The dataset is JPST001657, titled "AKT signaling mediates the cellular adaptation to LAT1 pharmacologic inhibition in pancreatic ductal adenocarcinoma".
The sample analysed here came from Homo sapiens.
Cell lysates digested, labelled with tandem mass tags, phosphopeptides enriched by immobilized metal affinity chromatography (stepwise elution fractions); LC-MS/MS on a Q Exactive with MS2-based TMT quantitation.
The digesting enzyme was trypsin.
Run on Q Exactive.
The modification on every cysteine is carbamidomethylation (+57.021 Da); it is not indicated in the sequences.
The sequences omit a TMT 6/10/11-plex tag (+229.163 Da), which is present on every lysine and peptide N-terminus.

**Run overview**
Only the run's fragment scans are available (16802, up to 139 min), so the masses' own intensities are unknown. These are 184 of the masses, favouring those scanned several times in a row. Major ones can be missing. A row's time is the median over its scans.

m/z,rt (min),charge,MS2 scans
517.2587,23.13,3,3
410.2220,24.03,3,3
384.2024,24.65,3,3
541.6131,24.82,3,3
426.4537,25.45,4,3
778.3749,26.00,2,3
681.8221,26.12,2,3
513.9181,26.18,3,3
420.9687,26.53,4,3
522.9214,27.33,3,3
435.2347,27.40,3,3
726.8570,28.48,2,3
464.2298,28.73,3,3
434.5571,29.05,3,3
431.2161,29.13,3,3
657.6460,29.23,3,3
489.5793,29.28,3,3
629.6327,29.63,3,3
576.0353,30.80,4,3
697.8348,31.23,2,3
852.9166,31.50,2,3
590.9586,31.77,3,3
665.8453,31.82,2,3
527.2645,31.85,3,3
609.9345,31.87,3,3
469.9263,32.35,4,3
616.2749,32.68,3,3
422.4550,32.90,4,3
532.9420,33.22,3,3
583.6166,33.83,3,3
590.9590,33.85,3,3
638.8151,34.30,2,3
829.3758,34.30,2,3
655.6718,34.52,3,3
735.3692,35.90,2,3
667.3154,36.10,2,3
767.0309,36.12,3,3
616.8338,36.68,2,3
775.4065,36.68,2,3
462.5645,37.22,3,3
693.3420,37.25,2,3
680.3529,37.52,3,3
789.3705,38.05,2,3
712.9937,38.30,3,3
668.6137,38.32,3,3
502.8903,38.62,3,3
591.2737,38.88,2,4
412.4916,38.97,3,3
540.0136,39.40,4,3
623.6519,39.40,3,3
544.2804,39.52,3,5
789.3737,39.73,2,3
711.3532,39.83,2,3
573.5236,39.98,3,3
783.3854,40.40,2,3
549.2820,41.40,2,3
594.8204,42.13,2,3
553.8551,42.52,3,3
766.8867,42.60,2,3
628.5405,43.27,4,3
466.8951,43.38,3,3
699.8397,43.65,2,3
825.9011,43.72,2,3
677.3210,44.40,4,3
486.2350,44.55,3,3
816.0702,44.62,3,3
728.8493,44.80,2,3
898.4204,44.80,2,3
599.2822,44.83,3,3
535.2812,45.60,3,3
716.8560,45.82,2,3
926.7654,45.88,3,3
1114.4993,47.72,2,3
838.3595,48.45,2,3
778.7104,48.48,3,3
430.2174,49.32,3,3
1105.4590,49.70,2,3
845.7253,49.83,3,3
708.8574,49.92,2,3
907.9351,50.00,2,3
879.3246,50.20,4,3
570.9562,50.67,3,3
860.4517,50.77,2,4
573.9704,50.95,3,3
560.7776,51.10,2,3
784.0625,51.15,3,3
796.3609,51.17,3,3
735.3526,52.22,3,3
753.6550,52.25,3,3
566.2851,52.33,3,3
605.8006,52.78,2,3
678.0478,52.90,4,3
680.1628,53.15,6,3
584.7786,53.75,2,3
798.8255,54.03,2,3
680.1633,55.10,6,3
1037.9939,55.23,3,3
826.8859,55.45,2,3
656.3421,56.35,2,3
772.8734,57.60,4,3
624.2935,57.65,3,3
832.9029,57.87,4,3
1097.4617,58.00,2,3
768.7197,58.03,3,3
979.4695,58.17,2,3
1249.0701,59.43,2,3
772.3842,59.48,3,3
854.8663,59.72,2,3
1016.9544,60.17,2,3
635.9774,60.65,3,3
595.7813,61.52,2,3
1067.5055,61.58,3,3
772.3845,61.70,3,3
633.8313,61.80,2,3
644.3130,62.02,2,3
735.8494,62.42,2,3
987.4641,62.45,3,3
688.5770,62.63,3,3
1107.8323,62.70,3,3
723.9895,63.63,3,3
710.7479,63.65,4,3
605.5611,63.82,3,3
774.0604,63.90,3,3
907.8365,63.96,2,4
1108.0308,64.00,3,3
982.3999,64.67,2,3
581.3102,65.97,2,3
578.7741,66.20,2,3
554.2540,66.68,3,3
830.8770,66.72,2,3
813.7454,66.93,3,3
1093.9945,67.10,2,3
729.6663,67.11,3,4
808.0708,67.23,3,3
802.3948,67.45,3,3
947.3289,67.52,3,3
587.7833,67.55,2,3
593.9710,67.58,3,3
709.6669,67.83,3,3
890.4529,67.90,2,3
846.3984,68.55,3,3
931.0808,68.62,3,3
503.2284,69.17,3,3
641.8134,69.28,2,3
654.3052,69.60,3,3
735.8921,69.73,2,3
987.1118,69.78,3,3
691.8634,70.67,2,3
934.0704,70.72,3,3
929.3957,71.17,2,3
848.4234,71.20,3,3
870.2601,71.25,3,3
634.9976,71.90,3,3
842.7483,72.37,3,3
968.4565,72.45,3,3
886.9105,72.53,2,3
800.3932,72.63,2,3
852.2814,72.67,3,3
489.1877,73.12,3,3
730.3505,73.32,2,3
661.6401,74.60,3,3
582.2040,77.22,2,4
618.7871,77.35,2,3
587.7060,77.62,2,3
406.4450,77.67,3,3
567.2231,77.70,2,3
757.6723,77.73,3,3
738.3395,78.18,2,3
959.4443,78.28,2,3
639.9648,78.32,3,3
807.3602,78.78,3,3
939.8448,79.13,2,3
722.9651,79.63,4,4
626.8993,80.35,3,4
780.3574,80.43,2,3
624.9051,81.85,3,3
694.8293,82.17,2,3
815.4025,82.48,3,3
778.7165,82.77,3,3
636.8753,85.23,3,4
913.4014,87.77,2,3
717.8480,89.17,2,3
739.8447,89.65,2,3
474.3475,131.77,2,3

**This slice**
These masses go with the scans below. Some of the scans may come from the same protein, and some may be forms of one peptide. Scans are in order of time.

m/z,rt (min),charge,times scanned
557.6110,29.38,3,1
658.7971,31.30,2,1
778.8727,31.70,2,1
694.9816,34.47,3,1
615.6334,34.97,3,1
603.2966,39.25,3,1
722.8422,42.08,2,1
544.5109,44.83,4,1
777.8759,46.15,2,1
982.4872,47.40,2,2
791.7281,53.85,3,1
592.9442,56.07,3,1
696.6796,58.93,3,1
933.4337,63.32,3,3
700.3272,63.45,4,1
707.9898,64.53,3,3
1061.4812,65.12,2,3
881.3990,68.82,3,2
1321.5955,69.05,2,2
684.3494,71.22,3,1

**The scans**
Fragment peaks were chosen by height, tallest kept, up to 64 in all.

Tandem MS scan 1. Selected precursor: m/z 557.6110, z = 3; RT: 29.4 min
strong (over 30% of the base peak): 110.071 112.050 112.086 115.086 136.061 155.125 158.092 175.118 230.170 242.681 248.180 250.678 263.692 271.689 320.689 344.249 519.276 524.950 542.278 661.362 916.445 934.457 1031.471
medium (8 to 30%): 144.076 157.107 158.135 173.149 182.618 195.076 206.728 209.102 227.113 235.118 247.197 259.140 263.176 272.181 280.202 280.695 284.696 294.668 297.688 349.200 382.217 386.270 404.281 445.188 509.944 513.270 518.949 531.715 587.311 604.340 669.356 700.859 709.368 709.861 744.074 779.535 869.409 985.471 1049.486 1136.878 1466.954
Top hit: unassigned

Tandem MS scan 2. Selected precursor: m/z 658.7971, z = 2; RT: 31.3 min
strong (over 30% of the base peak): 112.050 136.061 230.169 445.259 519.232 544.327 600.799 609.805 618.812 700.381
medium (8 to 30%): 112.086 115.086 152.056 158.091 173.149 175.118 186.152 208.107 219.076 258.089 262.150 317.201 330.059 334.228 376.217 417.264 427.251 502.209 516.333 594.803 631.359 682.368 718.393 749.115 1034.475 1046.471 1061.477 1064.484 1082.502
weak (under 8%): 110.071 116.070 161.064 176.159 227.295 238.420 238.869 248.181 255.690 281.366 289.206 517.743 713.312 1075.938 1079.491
Top hit: SQVSS(+79.97)PCSR 98%
Annotation: 112.086 immonium R-NH3 | 158.091 y1-NH3 | 175.118 y1 | 230.169 whole tag | 262.150 y2 | 289.206 a1 | 317.201 b1 | 417.264 a2 | 427.251 b2-H2O | 445.259 b2 | 502.209 y4-NH3 | 516.333 a3 | 519.232 y4 | 544.327 b3 | 609.805 precursor-H3PO4++ | 631.359 b4 | 700.381 b5-H3PO4

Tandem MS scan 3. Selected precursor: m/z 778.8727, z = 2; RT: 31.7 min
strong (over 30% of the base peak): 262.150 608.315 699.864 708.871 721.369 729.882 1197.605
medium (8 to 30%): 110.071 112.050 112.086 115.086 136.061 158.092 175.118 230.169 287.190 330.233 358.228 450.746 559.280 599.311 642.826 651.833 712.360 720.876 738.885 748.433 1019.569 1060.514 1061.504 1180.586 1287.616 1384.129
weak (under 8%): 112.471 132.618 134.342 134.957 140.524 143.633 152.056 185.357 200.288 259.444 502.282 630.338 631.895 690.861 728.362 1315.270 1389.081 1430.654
Top hit: GASGGAGGRS(+79.97)LDSR 99%
Annotation: 112.086 immonium R-NH3 | 158.092 y1-NH3 | 175.118 y1 | 230.169 whole tag | 262.150 y2 | 287.190 b1 | 330.233 a2 | 358.228 b2 | 450.746 b9++ | 502.282 b4 | 559.280 y5-H3PO4 | 599.311 b12-H3PO4++ | 630.338 b6 | 642.826 b13-H3PO4++ | 729.882 precursor-H3PO4++ | 1197.605 b12-H3PO4

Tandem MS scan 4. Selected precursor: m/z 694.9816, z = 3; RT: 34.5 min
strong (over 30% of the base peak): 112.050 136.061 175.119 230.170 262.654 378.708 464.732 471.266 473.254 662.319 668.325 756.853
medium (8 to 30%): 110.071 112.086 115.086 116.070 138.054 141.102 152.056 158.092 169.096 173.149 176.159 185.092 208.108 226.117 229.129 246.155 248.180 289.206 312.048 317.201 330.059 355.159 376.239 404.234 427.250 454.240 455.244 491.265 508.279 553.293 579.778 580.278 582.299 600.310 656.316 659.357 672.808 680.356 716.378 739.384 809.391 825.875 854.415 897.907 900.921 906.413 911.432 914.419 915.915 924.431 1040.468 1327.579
Top hit: SSS(+79.97)PAGETEGDREPQAR 98%
Annotation: 112.086 immonium R-NH3 | 141.102 internal PA-CO | 158.092 y1-NH3 | 169.096 internal PA | 175.119 y1 | 226.117 internal PQ | 229.129 y2-NH3 | 230.170 whole tag | 246.155 y2 | 289.206 a1 | 317.201 b1 | 355.159 internal EPQ | 376.239 a2 | 378.708 y6++ | 404.234 b2 | 454.240 y4-NH3 | 464.732 y8++ | 471.266 y4 | 473.254 b3-H3PO4 | 579.778 y10++ | 580.278 y10++ isotope | 582.299 y5-H2O | 600.310 y5 | 662.319 precursor-H3PO4+++ | 672.808 y12++ | 739.384 y6-NH3 | 756.853 y14++ | 854.415 y7-NH3 | 911.432 y8-NH3 | 1040.468 y9-NH3 | 1327.579 y12-NH3

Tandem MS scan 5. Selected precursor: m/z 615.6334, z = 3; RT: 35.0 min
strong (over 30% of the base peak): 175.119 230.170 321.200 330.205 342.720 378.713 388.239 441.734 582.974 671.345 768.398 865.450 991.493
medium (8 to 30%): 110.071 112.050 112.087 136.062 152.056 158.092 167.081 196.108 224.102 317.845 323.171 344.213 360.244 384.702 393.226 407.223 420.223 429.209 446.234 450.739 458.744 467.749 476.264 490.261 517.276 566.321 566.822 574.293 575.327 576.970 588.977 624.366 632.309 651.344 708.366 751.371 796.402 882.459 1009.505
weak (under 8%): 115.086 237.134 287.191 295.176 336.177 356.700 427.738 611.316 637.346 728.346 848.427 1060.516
Top hit: GTPRN(+0.98)GS(+79.97)PPPGAPSSR 90%
Annotation: 112.087 immonium R-NH3 | 158.092 y1-NH3 | 175.119 y1 | 230.170 whole tag | 287.191 b1 | 321.200 b4++ | 323.171 internal PPGA | 336.177 y7++ | 360.244 a2 | 378.713 b5++ | 384.702 y8++ | 388.239 b2 | 407.223 b6++ | 420.223 internal PPPGA | 429.209 y4-NH3 | 441.734 b7-H3PO4++ | 446.234 y4 | 490.261 b8-H3PO4++ | 517.276 y5 | 574.293 y6 | 582.974 precursor-H3PO4+++ | 624.366 b4-NH3 | 651.344 b12-H3PO4++ | 671.345 y7 | 751.371 y8-NH3 | 768.398 y8 | 848.427 y9-NH3 | 865.450 y9 | 882.459 b7-H3PO4 | 991.493 y11-H3PO4

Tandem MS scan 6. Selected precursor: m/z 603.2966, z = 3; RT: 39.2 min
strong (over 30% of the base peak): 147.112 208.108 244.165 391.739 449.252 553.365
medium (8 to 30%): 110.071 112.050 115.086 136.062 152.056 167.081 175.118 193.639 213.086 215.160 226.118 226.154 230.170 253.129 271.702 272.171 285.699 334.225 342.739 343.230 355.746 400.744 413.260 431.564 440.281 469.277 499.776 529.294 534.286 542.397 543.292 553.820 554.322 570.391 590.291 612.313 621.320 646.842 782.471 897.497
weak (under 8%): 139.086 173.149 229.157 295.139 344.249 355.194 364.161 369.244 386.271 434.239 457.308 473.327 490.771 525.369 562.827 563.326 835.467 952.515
Top hit: no reliable match

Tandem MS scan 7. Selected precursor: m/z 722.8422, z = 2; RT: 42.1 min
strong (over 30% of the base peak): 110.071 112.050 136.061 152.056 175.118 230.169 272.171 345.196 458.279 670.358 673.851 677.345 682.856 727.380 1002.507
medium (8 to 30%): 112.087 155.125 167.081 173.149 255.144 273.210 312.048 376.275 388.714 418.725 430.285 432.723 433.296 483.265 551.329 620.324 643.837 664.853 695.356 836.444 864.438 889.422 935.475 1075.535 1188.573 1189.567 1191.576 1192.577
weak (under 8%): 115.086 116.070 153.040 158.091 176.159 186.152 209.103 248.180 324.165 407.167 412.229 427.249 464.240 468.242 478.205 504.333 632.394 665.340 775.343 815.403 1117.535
Top hit: DLPDGHAAS(+79.97)PR 99%
Annotation: 110.071 immonium H | 112.087 immonium R-NH3 | 158.091 y1-NH3 | 175.118 y1 | 209.103 internal HA | 230.169 whole tag | 255.144 y2-NH3 | 272.171 y2 | 345.196 b1 | 407.167 internal PDGH | 412.229 y4-H3PO4 | 430.285 a2 | 432.723 b6++ | 458.279 b2 | 468.242 b7++ | 478.205 internal PDGHA | 483.265 y5-H3PO4 | 620.324 y6-H3PO4 | 670.358 b4 | 673.851 precursor-H3PO4++ | 677.345 y7-H3PO4 | 727.380 b5 | 836.444 a6 | 864.438 b6 | 889.422 y9-H3PO4 | 935.475 b7 | 1002.507 y10-H3PO4 | 1075.535 b9-H3PO4

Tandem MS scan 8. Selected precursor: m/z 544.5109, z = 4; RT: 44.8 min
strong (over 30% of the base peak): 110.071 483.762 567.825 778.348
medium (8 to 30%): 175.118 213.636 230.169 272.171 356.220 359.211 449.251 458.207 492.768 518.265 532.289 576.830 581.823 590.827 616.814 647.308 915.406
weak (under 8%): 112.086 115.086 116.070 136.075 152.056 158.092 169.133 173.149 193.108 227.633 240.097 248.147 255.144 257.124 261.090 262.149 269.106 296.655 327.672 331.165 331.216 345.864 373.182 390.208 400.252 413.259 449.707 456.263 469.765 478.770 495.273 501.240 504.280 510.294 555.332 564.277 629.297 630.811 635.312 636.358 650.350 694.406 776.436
Top hit: EPVRADS(+79.97)PVHMEQQSR 99%
Annotation: 110.071 immonium H | 112.086 immonium R-NH3 | 158.092 y1-NH3 | 175.118 y1 | 230.169 whole tag | 257.124 internal QQ | 261.090 internal ME | 262.149 y2 | 269.106 internal HM | 331.216 a1 | 356.220 b4++ | 359.211 b1 | 373.182 y3-NH3 | 390.208 y3 | 449.251 b6++ | 456.263 b2 | 458.207 y7++ | 483.762 b7-H3PO4++ | 501.240 y4-NH3 | 518.265 y4 | 532.289 b8-H3PO4++ | 555.332 b3 | 581.823 b9-H3PO4++ | 629.297 y5-H2O | 630.811 b9++ | 647.308 y5 | 650.350 b10-H3PO4++ | 694.406 b4-NH3 | 778.348 y6 | 915.406 y7

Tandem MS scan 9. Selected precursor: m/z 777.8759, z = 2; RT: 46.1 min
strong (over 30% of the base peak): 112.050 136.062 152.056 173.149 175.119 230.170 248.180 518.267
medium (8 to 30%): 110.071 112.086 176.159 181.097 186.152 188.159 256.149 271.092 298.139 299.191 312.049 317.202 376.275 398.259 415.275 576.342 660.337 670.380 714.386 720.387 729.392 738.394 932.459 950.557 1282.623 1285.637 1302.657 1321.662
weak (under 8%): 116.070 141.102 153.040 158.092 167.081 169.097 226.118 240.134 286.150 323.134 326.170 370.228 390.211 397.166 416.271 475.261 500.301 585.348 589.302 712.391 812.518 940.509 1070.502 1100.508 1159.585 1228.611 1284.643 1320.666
Top hit: S(+79.97)VQANLDQSQR 90%
Annotation: 112.086 immonium R-NH3 | 158.092 y1-NH3 | 175.119 y1 | 230.170 whole tag | 286.150 y2-NH3 | 390.211 y3 | 397.166 b1 | 398.259 b2-H3PO4 | 518.267 y4

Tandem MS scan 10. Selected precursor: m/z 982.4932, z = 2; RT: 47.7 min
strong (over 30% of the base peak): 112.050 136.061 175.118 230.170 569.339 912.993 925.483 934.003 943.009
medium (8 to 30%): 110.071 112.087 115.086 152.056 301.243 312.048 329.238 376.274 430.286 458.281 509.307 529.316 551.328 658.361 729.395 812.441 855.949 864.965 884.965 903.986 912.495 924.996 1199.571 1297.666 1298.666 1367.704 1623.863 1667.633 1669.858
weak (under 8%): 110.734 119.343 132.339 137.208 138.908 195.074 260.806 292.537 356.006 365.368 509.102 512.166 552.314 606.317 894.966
Top hit: VEAEAGGSGART(+79.97)PPLSR 85%
Annotation: 112.087 immonium R-NH3 | 175.118 y1 | 230.170 whole tag | 301.243 a1 | 329.238 b1 | 430.286 a2 | 458.281 b2 | 529.316 b3 | 551.328 y5-H2O | 552.314 y5-NH3 | 569.339 y5 | 658.361 b4 | 729.395 b5 | 1297.666 b12-H3PO4 | 1298.666 b12-H3PO4 isotope

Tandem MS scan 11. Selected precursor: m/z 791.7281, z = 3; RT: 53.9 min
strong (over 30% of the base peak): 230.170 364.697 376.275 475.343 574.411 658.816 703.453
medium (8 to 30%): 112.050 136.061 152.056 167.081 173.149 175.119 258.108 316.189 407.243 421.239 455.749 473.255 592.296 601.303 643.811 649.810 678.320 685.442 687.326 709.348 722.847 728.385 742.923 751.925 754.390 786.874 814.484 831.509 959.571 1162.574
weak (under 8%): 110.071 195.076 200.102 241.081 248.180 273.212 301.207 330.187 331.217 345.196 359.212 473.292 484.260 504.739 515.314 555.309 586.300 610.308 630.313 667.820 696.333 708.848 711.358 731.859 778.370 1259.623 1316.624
Top hit: ERGSS(+79.97)LSGTDDGAQEVVK 90%; alternatively ERGS(+79.97)SLSGTDDGAQEVVK 5%
Localization is not certain.
Annotation under the best match: 200.102 internal AQ | 230.170 whole tag | 258.108 internal QE | 330.187 b4++ | 331.217 a1 | 359.212 b1 | 364.697 b5-H3PO4++ | 376.275 y1 | 421.239 b6-H3PO4++ | 475.343 y2 | 504.739 b7-H2O++ | 515.314 b2 | 555.309 b3-NH3 | 574.411 y3 | 601.303 b10-H3PO4++ | 658.816 b11-H3PO4++ | 685.442 y4-H2O | 687.326 b12-H3PO4++ | 703.453 y4 | 709.348 y12-NH3++ | 722.847 b13-H3PO4++ | 728.385 b5-H3PO4 | 786.874 b14-H3PO4++ | 814.484 y5-NH3 | 831.509 y5 | 959.571 y7 | 1316.624 b11-H3PO4

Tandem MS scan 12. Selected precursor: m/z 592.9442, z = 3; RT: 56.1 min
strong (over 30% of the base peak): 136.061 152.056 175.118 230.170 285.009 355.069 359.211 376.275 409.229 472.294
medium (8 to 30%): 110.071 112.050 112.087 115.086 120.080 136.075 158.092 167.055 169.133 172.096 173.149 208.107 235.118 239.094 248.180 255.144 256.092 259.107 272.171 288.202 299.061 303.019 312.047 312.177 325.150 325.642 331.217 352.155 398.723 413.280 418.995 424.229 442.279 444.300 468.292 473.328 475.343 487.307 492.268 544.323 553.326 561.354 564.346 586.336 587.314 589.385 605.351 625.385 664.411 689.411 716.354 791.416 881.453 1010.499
Top hit: EIPGS(+79.97)EGELM(+15.99)PHR 99%
Annotation: 110.071 immonium H | 112.087 immonium R-NH3 | 158.092 y1-NH3 | 175.118 y1 | 230.170 whole tag | 312.177 y2 | 331.217 a1 | 359.211 b1 | 409.229 y3 | 444.300 a2 | 472.294 b2 | 492.268 y4-CH4SO | 605.351 y5-CH4SO | 791.416 y7-CH4SO | 881.453 b7-H3PO4 | 1010.499 b8-H3PO4

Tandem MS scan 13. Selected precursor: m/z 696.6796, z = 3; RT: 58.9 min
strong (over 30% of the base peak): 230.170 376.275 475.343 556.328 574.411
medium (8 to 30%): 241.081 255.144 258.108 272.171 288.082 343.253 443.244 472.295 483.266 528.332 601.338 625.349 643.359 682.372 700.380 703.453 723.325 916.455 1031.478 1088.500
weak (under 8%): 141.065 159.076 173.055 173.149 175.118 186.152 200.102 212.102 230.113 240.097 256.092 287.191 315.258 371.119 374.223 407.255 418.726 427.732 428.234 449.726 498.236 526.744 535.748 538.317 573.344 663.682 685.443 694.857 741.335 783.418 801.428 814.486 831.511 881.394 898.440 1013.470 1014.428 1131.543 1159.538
Against scan 11, the neutral mass is about 285.15 Da lighter. The peaks in common include scan 11's y1, y2, y3, y4 and y5.
Top hit: GSS(+79.97)LSGTDDGAQEVVK 95%
Annotation: 141.065 internal GT-H2O | 159.076 internal GT | 173.055 internal DG | 200.102 internal AQ | 230.113 internal QE-CO | 230.170 whole tag | 240.097 internal QE-H2O | 258.108 internal QE | 287.191 b1 | 288.082 internal DDG | 374.223 b2 | 376.275 y1 | 407.255 y5-H2O++ | 443.244 b3-H3PO4 | 475.343 y2 | 556.328 b4-H3PO4 | 574.411 y3 | 643.359 b5-H3PO4 | 685.443 y4-H2O | 700.380 b6-H3PO4 | 703.453 y4 | 723.325 b5-H2O | 741.335 b5 | 801.428 b7-H3PO4 | 814.486 y5-NH3 | 831.511 y5 | 881.394 b7-H2O | 916.455 b8-H3PO4 | 1014.428 b8 | 1031.478 b9-H3PO4 | 1088.500 b10-H3PO4 | 1159.538 b11-H3PO4

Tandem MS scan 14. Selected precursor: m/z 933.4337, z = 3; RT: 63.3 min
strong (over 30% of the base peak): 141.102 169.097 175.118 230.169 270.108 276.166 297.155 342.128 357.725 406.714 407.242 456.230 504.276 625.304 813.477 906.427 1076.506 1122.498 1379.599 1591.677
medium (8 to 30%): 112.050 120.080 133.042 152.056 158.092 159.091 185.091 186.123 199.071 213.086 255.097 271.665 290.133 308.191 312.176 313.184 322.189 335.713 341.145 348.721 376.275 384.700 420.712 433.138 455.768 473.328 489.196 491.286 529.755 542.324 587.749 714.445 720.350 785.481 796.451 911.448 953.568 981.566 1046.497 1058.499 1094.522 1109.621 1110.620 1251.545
Top hit: RSS(+79.97)TVAPAQPDGAESEWTDVETR 60%; alternatively RS(+79.97)STVAPAQPDGAESEWTDVETR 30%; alternatively RSST(+79.97)VAPAQPDGAESEWTDVETR 5%
Localization is not certain.
Annotation under the best match: 141.102 internal AP-CO | 158.092 y1-NH3 | 159.091 immonium W | 169.097 internal AP | 175.118 y1 | 185.091 internal PD-CO | 213.086 internal PD | 230.169 whole tag | 270.108 internal PDG | 271.665 b3-H3PO4++ | 276.166 y2 | 297.155 internal PAQ | 322.189 b4-H3PO4++ | 341.145 internal QPD | 407.242 b6-H3PO4++ | 420.712 b5++ | 455.768 b7-H3PO4++ | 456.230 b6++ | 491.286 b8-H3PO4++ | 504.276 y4 | 542.324 b3-H3PO4 | 720.350 y6 | 813.477 b6-H3PO4 | 906.427 y7 | 911.448 b6 | 981.566 b8-H3PO4 | 1109.621 b9-H3PO4 | 1110.620 b9-H3PO4 isotope | 1122.498 y9 | 1251.545 y10 | 1379.599 y12 | 1591.677 y14

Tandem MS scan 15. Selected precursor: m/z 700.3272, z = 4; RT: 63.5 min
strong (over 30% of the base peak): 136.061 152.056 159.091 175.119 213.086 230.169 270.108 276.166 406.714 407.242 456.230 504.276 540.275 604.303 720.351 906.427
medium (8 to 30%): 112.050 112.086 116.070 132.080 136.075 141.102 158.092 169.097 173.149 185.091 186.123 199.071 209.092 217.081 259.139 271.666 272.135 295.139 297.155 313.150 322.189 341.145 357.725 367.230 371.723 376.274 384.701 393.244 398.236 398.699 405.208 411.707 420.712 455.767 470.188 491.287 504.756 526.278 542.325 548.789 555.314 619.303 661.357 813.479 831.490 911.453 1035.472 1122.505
Top hit: RSS(+79.97)TVAPAQPDGAESEWTDVETR 60%; alternatively RS(+79.97)STVAPAQPDGAESEWTDVETR 30%; alternatively RSST(+79.97)VAPAQPDGAESEWTDVETR 5%
Localization is not certain.
Annotation under the best match: 112.086 immonium R-NH3 | 141.102 internal AP-CO | 158.092 y1-NH3 | 159.091 immonium W | 169.097 internal AP | 175.119 y1 | 185.091 internal PD-CO | 199.071 internal ES-H2O | 213.086 internal PD | 217.081 internal ES | 230.169 whole tag | 259.139 y2-NH3 | 270.108 internal PDG | 271.666 b3-H3PO4++ | 276.166 y2 | 297.155 internal PAQ | 322.189 b4-H3PO4++ | 341.145 internal QPD | 371.723 b5-H3PO4++ | 405.208 y3 | 407.242 b6-H3PO4++ | 411.707 b5-H2O++ | 420.712 b5++ | 455.767 b7-H3PO4++ | 456.230 b6++ | 470.188 internal PDGAE | 491.287 b8-H3PO4++ | 504.276 y4 | 504.756 b7++ | 540.275 b8++ | 542.325 b3-H3PO4 | 555.314 b9-H3PO4++ | 604.303 b9++ | 619.303 y5 | 661.357 b11-H3PO4++ | 720.351 y6 | 813.479 b6-H3PO4 | 906.427 y7 | 911.453 b6 | 1035.472 y8 | 1122.505 y9

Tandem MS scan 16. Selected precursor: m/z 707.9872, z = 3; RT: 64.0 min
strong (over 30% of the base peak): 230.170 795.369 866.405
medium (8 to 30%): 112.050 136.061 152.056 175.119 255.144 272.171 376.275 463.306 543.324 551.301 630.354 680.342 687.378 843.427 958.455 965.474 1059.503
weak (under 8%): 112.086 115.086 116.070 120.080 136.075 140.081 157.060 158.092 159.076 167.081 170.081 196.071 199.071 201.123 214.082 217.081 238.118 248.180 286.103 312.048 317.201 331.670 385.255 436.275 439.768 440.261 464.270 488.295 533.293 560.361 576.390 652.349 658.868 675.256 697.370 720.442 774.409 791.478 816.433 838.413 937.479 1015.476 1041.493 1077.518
Top hit: SFSEDAVTDS(+79.97)SGSGTLPR 95%
Annotation: 112.086 immonium R-NH3 | 120.080 immonium F | 158.092 y1-NH3 | 159.076 internal GT | 175.119 y1 | 199.071 internal SE-H2O | 201.123 internal VT | 217.081 internal SE | 230.170 whole tag | 255.144 y2-NH3 | 272.171 y2 | 317.201 b1 | 385.255 y3 | 436.275 a2 | 464.270 b2 | 533.293 b3-H2O | 543.324 y5 | 551.301 b3 | 630.354 y6 | 652.349 a4 | 680.342 b4 | 687.378 y7 | 774.409 y8 | 795.369 b5 | 838.413 a6 | 843.427 y9-H3PO4 | 866.405 b6 | 937.479 a7 | 958.455 y10-H3PO4 | 965.474 b7 | 1059.503 y11-H3PO4

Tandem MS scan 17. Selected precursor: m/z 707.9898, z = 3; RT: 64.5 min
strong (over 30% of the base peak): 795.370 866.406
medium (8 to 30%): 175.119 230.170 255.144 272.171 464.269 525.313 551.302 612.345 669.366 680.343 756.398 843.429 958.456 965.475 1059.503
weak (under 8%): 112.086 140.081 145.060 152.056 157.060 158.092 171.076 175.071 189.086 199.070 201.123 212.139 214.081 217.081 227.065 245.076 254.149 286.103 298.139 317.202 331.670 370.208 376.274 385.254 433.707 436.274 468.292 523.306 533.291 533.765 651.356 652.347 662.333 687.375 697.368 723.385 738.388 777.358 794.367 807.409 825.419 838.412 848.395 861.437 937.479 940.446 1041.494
Same precursor as scan 16. A modification may sit on another residue here, which would move the fragments between the two sites. The peaks in common include that scan's b3, b4, b5, b6, b7, y1, y2 and y3.
Top hit: SFSEDAVTDSSGSGT(+79.97)LPR 95%
Annotation: 112.086 immonium R-NH3 | 145.060 internal SG | 157.060 internal SS-H2O | 158.092 y1-NH3 | 175.071 internal SS | 175.119 y1 | 189.086 internal SE-CO | 199.070 internal SE-H2O | 201.123 internal VT | 217.081 internal SE | 227.065 internal ED-H2O | 230.170 whole tag | 245.076 internal ED | 255.144 y2-NH3 | 272.171 y2 | 317.202 b1 | 385.254 y3 | 436.274 a2 | 464.269 b2 | 468.292 y4-H3PO4 | 523.306 a3 | 525.313 y5-H3PO4 | 533.291 b3-H2O | 551.302 b3 | 612.345 y6-H3PO4 | 652.347 a4 | 662.333 b4-H2O | 669.366 y7-H3PO4 | 680.343 b4 | 756.398 y8-H3PO4 | 777.358 b5-H2O | 795.370 b5 | 838.412 a6 | 843.429 y9-H3PO4 | 848.395 b6-H2O | 866.406 b6 | 937.479 a7 | 958.456 y10-H3PO4 | 965.475 b7 | 1059.503 y11-H3PO4

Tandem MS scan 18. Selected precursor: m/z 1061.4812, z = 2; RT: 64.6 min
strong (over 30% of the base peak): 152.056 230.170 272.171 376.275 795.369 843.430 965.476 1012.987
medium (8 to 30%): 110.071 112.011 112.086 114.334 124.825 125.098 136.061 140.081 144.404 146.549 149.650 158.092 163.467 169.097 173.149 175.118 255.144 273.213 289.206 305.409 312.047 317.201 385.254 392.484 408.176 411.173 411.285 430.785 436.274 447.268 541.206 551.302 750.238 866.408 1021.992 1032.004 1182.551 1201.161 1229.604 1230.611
Top hit: SFSEDAVTDS(+79.97)SGSGTLPR 35%; alternatively SFSEDAVTDSS(+79.97)GSGTLPR 25%; alternatively SFSEDAVTDSSGSGT(+79.97)LPR 20%; alternatively SFSEDAVTDSSGS(+79.97)GTLPR 15%
Localization is not certain.
Annotation under the best match: 112.086 immonium R-NH3 | 158.092 y1-NH3 | 175.118 y1 | 230.170 whole tag | 255.144 y2-NH3 | 272.171 y2 | 289.206 a1 | 317.201 b1 | 385.254 y3 | 436.274 a2 | 551.302 b3 | 795.369 b5 | 843.430 y9-H3PO4 | 866.408 b6 | 965.476 b7 | 1229.604 y13-H3PO4 | 1230.611 y13-H3PO4 isotope

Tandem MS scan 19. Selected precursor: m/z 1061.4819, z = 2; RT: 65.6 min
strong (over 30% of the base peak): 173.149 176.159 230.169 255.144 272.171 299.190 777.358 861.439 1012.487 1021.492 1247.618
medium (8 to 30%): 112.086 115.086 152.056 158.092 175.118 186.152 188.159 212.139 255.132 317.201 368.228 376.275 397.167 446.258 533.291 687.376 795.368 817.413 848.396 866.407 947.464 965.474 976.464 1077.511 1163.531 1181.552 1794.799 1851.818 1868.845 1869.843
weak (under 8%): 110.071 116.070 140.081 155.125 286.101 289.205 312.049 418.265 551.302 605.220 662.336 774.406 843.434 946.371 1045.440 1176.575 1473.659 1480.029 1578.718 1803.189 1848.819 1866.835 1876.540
The same neutral mass as scan 16, in a different charge state, but 2 min later. A modification may sit on another residue here, which would move the fragments between the two sites. Shared peaks include scan 16's y1, y2, y7 and y8.
Top hit: S(+79.97)FSEDAVTDSSGSGTLPR 95%; alternatively SFS(+79.97)EDAVTDSSGSGTLPR 5%
Localization is not certain.
Annotation under the best match: 112.086 immonium R-NH3 | 158.092 y1-NH3 | 175.118 y1 | 230.169 whole tag | 255.144 y2-NH3 | 272.171 y2 | 368.228 y3-NH3 | 397.167 b1 | 446.258 b2-H3PO4 | 533.291 b3-H3PO4 | 662.336 b4-H3PO4 | 687.376 y7 | 774.406 y8 | 777.358 b5-H3PO4 | 843.434 y9-H2O | 848.396 b6-H3PO4 | 861.439 y9 | 946.371 b6 | 947.464 b7-H3PO4 | 976.464 y10 | 1012.487 precursor-H3PO4++ | 1045.440 b7 | 1077.511 y11 | 1163.531 b9-H3PO4 | 1176.575 y12 | 1247.618 y13 | 1578.718 y16

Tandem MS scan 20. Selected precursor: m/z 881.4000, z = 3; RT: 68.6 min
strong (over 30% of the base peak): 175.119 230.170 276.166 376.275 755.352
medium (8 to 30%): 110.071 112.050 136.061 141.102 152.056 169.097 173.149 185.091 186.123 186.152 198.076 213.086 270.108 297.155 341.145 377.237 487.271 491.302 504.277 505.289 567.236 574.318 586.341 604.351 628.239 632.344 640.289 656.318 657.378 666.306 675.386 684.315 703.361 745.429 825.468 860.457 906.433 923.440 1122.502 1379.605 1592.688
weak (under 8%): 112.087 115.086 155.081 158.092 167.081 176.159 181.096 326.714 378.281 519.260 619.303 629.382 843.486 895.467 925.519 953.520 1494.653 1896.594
Top hit: SS(+79.97)TVAPAQPDGAESEWTDVETR 65%; alternatively S(+79.97)STVAPAQPDGAESEWTDVETR 30%
Localization is not certain.
Annotation under the best match: 112.087 immonium R-NH3 | 158.092 y1-NH3 | 175.119 y1 | 230.170 whole tag | 270.108 internal PDG | 276.166 y2 | 297.155 internal PAQ | 341.145 internal QPD | 487.271 b3-H3PO4 | 504.277 y4 | 567.236 b3-H2O | 586.341 b4-H3PO4 | 619.303 y5 | 656.318 a4 | 657.378 b5-H3PO4 | 666.306 b4-H2O | 684.315 b4 | 755.352 b5 | 825.468 b7-H3PO4 | 906.433 y7 | 923.440 b7 | 953.520 b8-H3PO4 | 1122.502 y9 | 1379.605 y12

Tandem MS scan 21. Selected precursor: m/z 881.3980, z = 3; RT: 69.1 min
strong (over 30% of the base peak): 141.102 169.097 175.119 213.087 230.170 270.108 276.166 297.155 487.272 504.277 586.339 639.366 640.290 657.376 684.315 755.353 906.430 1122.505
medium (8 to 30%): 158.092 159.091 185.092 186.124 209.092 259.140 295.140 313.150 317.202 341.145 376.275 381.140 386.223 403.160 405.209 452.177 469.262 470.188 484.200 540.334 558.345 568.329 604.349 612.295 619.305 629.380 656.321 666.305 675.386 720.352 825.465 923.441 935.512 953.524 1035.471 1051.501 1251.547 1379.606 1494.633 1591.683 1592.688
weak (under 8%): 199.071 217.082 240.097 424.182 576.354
Top hit: SS(+79.97)TVAPAQPDGAESEWTDVETR 95%
Annotation: 141.102 internal AP-CO | 158.092 y1-NH3 | 159.091 immonium W | 169.097 internal AP | 175.119 y1 | 185.092 internal PD-CO | 199.071 internal ES-H2O | 213.087 internal PD | 217.082 internal ES | 230.170 whole tag | 259.140 y2-NH3 | 270.108 internal PDG | 276.166 y2 | 297.155 internal PAQ | 317.202 b1 | 341.145 internal QPD | 386.223 b2-H3PO4 | 403.160 internal SEW | 405.209 y3 | 470.188 internal PDGAE | 484.200 b2 | 487.272 b3-H3PO4 | 504.277 y4 | 586.339 b4-H3PO4 | 619.305 y5 | 656.321 a4 | 657.376 b5-H3PO4 | 666.305 b4-H2O | 684.315 b4 | 720.352 y6 | 755.353 b5 | 825.465 b7-H3PO4 | 906.430 y7 | 923.441 b7 | 953.524 b8-H3PO4 | 1035.471 y8 | 1051.501 b8 | 1122.505 y9 | 1251.547 y10 | 1379.606 y12 | 1494.633 y13 | 1591.683 y14 | 1592.688 y14 isotope

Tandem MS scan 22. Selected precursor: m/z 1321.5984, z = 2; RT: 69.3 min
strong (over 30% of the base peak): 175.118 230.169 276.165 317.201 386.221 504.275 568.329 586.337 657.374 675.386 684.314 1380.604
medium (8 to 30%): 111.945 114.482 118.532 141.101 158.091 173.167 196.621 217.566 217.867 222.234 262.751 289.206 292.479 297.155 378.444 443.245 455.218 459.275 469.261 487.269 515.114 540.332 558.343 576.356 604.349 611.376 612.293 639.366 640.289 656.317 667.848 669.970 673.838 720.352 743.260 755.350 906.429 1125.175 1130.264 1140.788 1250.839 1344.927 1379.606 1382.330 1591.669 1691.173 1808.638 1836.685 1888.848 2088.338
Same neutral mass as scan 21, in a different charge state and at about the same time. Recurring here: that scan's b5, y1, y2, y4, y6, y7, y12 and y14.
Top hit: SS(+79.97)TVAPAQPDGAESEWTDVETR 85%; alternatively SST(+79.97)VAPAQPDGAESEWTDVETR 15%
Localization is not certain.
Annotation under the best match: 158.091 y1-NH3 | 175.118 y1 | 230.169 whole tag | 276.165 y2 | 289.206 a1 | 297.155 internal PAQ | 317.201 b1 | 386.221 b2-H3PO4 | 487.269 b3-H3PO4 | 504.275 y4 | 586.337 b4-H3PO4 | 656.317 a4 | 657.374 b5-H3PO4 | 684.314 b4 | 720.352 y6 | 755.350 b5 | 906.429 y7 | 1379.606 y12 | 1380.604 y12 isotope | 1591.669 y14

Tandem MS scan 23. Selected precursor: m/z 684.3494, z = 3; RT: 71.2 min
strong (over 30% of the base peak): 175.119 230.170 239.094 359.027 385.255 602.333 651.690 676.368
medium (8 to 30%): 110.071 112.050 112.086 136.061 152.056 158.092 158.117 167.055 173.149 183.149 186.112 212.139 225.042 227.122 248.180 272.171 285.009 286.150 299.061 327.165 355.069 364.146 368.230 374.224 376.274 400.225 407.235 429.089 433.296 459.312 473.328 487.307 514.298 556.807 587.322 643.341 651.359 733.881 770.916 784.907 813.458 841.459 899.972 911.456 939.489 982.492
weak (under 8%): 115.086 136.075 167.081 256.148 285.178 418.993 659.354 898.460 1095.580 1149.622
Top hit: SGLN(+0.98)GS(+79.97)ILAEREEPLR 90%
Annotation: 112.086 immonium R-NH3 | 158.092 y1-NH3 | 175.119 y1 | 230.170 whole tag | 368.230 y3-NH3 | 374.224 b2 | 385.255 y3 | 400.225 y6++ | 459.312 a3 | 487.307 b3 | 514.298 y4 | 556.807 y9++ | 602.333 b4 | 643.341 y5 | 651.690 precursor-H3PO4+++ | 659.354 b5 | 676.368 y12-H3PO4++ | 733.881 y13-H3PO4++ | 784.907 b13-H3PO4++ | 841.459 b7-H3PO4 | 911.456 y7-NH3 | 982.492 y8-NH3 | 1095.580 y9-NH3

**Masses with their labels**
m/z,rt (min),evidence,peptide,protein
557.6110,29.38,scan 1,unknown,-
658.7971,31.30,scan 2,SQVSS(+79.97)PCSR,MUTYH
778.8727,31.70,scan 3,GASGGAGGRS(+79.97)LDSR,TSC22D4
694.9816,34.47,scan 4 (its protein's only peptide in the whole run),SSS(+79.97)PAGETEGDREPQAR,DIDO1 (rests on one peptide)
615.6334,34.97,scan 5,GTPRN(+0.98)GS(+79.97)PPPGAPSSR,TSC22D4
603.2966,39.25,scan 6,unknown,-
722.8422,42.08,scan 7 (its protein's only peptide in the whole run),DLPDGHAAS(+79.97)PR,CAMSAP3 (rests on one peptide)
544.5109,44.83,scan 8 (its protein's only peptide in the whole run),EPVRADS(+79.97)PVHMEQQSR,MED26 (rests on one peptide)
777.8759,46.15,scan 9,S(+79.97)VQANLDQSQR,INF2
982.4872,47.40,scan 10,VEAEAGGSGART(+79.97)PPLSR,TSC22D4
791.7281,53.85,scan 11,ERGSS(+79.97)LSGTDDGAQEVVK (site uncertain),ARFGEF2
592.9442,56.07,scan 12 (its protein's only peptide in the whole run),EIPGS(+79.97)EGELM(+15.99)PHR,NSD1 (rests on one peptide)
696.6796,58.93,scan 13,GSS(+79.97)LSGTDDGAQEVVK,ARFGEF2
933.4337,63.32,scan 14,RSS(+79.97)TVAPAQPDGAESEWTDVETR (site uncertain),KIF23
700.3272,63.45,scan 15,RSS(+79.97)TVAPAQPDGAESEWTDVETR (site uncertain),KIF23
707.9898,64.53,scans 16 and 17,SFSEDAVTDSSGSGT(+79.97)LPR,INF2
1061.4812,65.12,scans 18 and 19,S(+79.97)FSEDAVTDSSGSGTLPR (site uncertain),INF2
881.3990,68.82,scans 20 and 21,SS(+79.97)TVAPAQPDGAESEWTDVETR,KIF23
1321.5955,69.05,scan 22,SS(+79.97)TVAPAQPDGAESEWTDVETR (site uncertain),KIF23
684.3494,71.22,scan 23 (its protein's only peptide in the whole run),SGLN(+0.98)GS(+79.97)ILAEREEPLR,CENPN (rests on one peptide)

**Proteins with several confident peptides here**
- Scans 3, 5 and 10: 3 peptides of TSC22 domain family protein 4 (TSC22D4, Q9Y3Q8). These scans cover residues 56-71, 114-127 and 218-234 of its 395 residues.
- Scans 9, 16, 17, 18 and 19: 2 peptides of Inverted formin-2 (INF2, Q27J81). These scans cover residues 359-369 and 1192-1209 of its 1249 residues.
- Scans 11 and 13: 2 peptides of Brefeldin A-inhibited guanine nucleotide-exchange protein 2 (ARFGEF2, Q9Y6D5). These scans cover residues 273-290 of its 1785 residues.
- Scans 14, 15, 20, 21 and 22: 2 peptides of Kinesin-like protein KIF23 (KIF23, Q02241). These scans cover residues 910-932 of its 960 residues.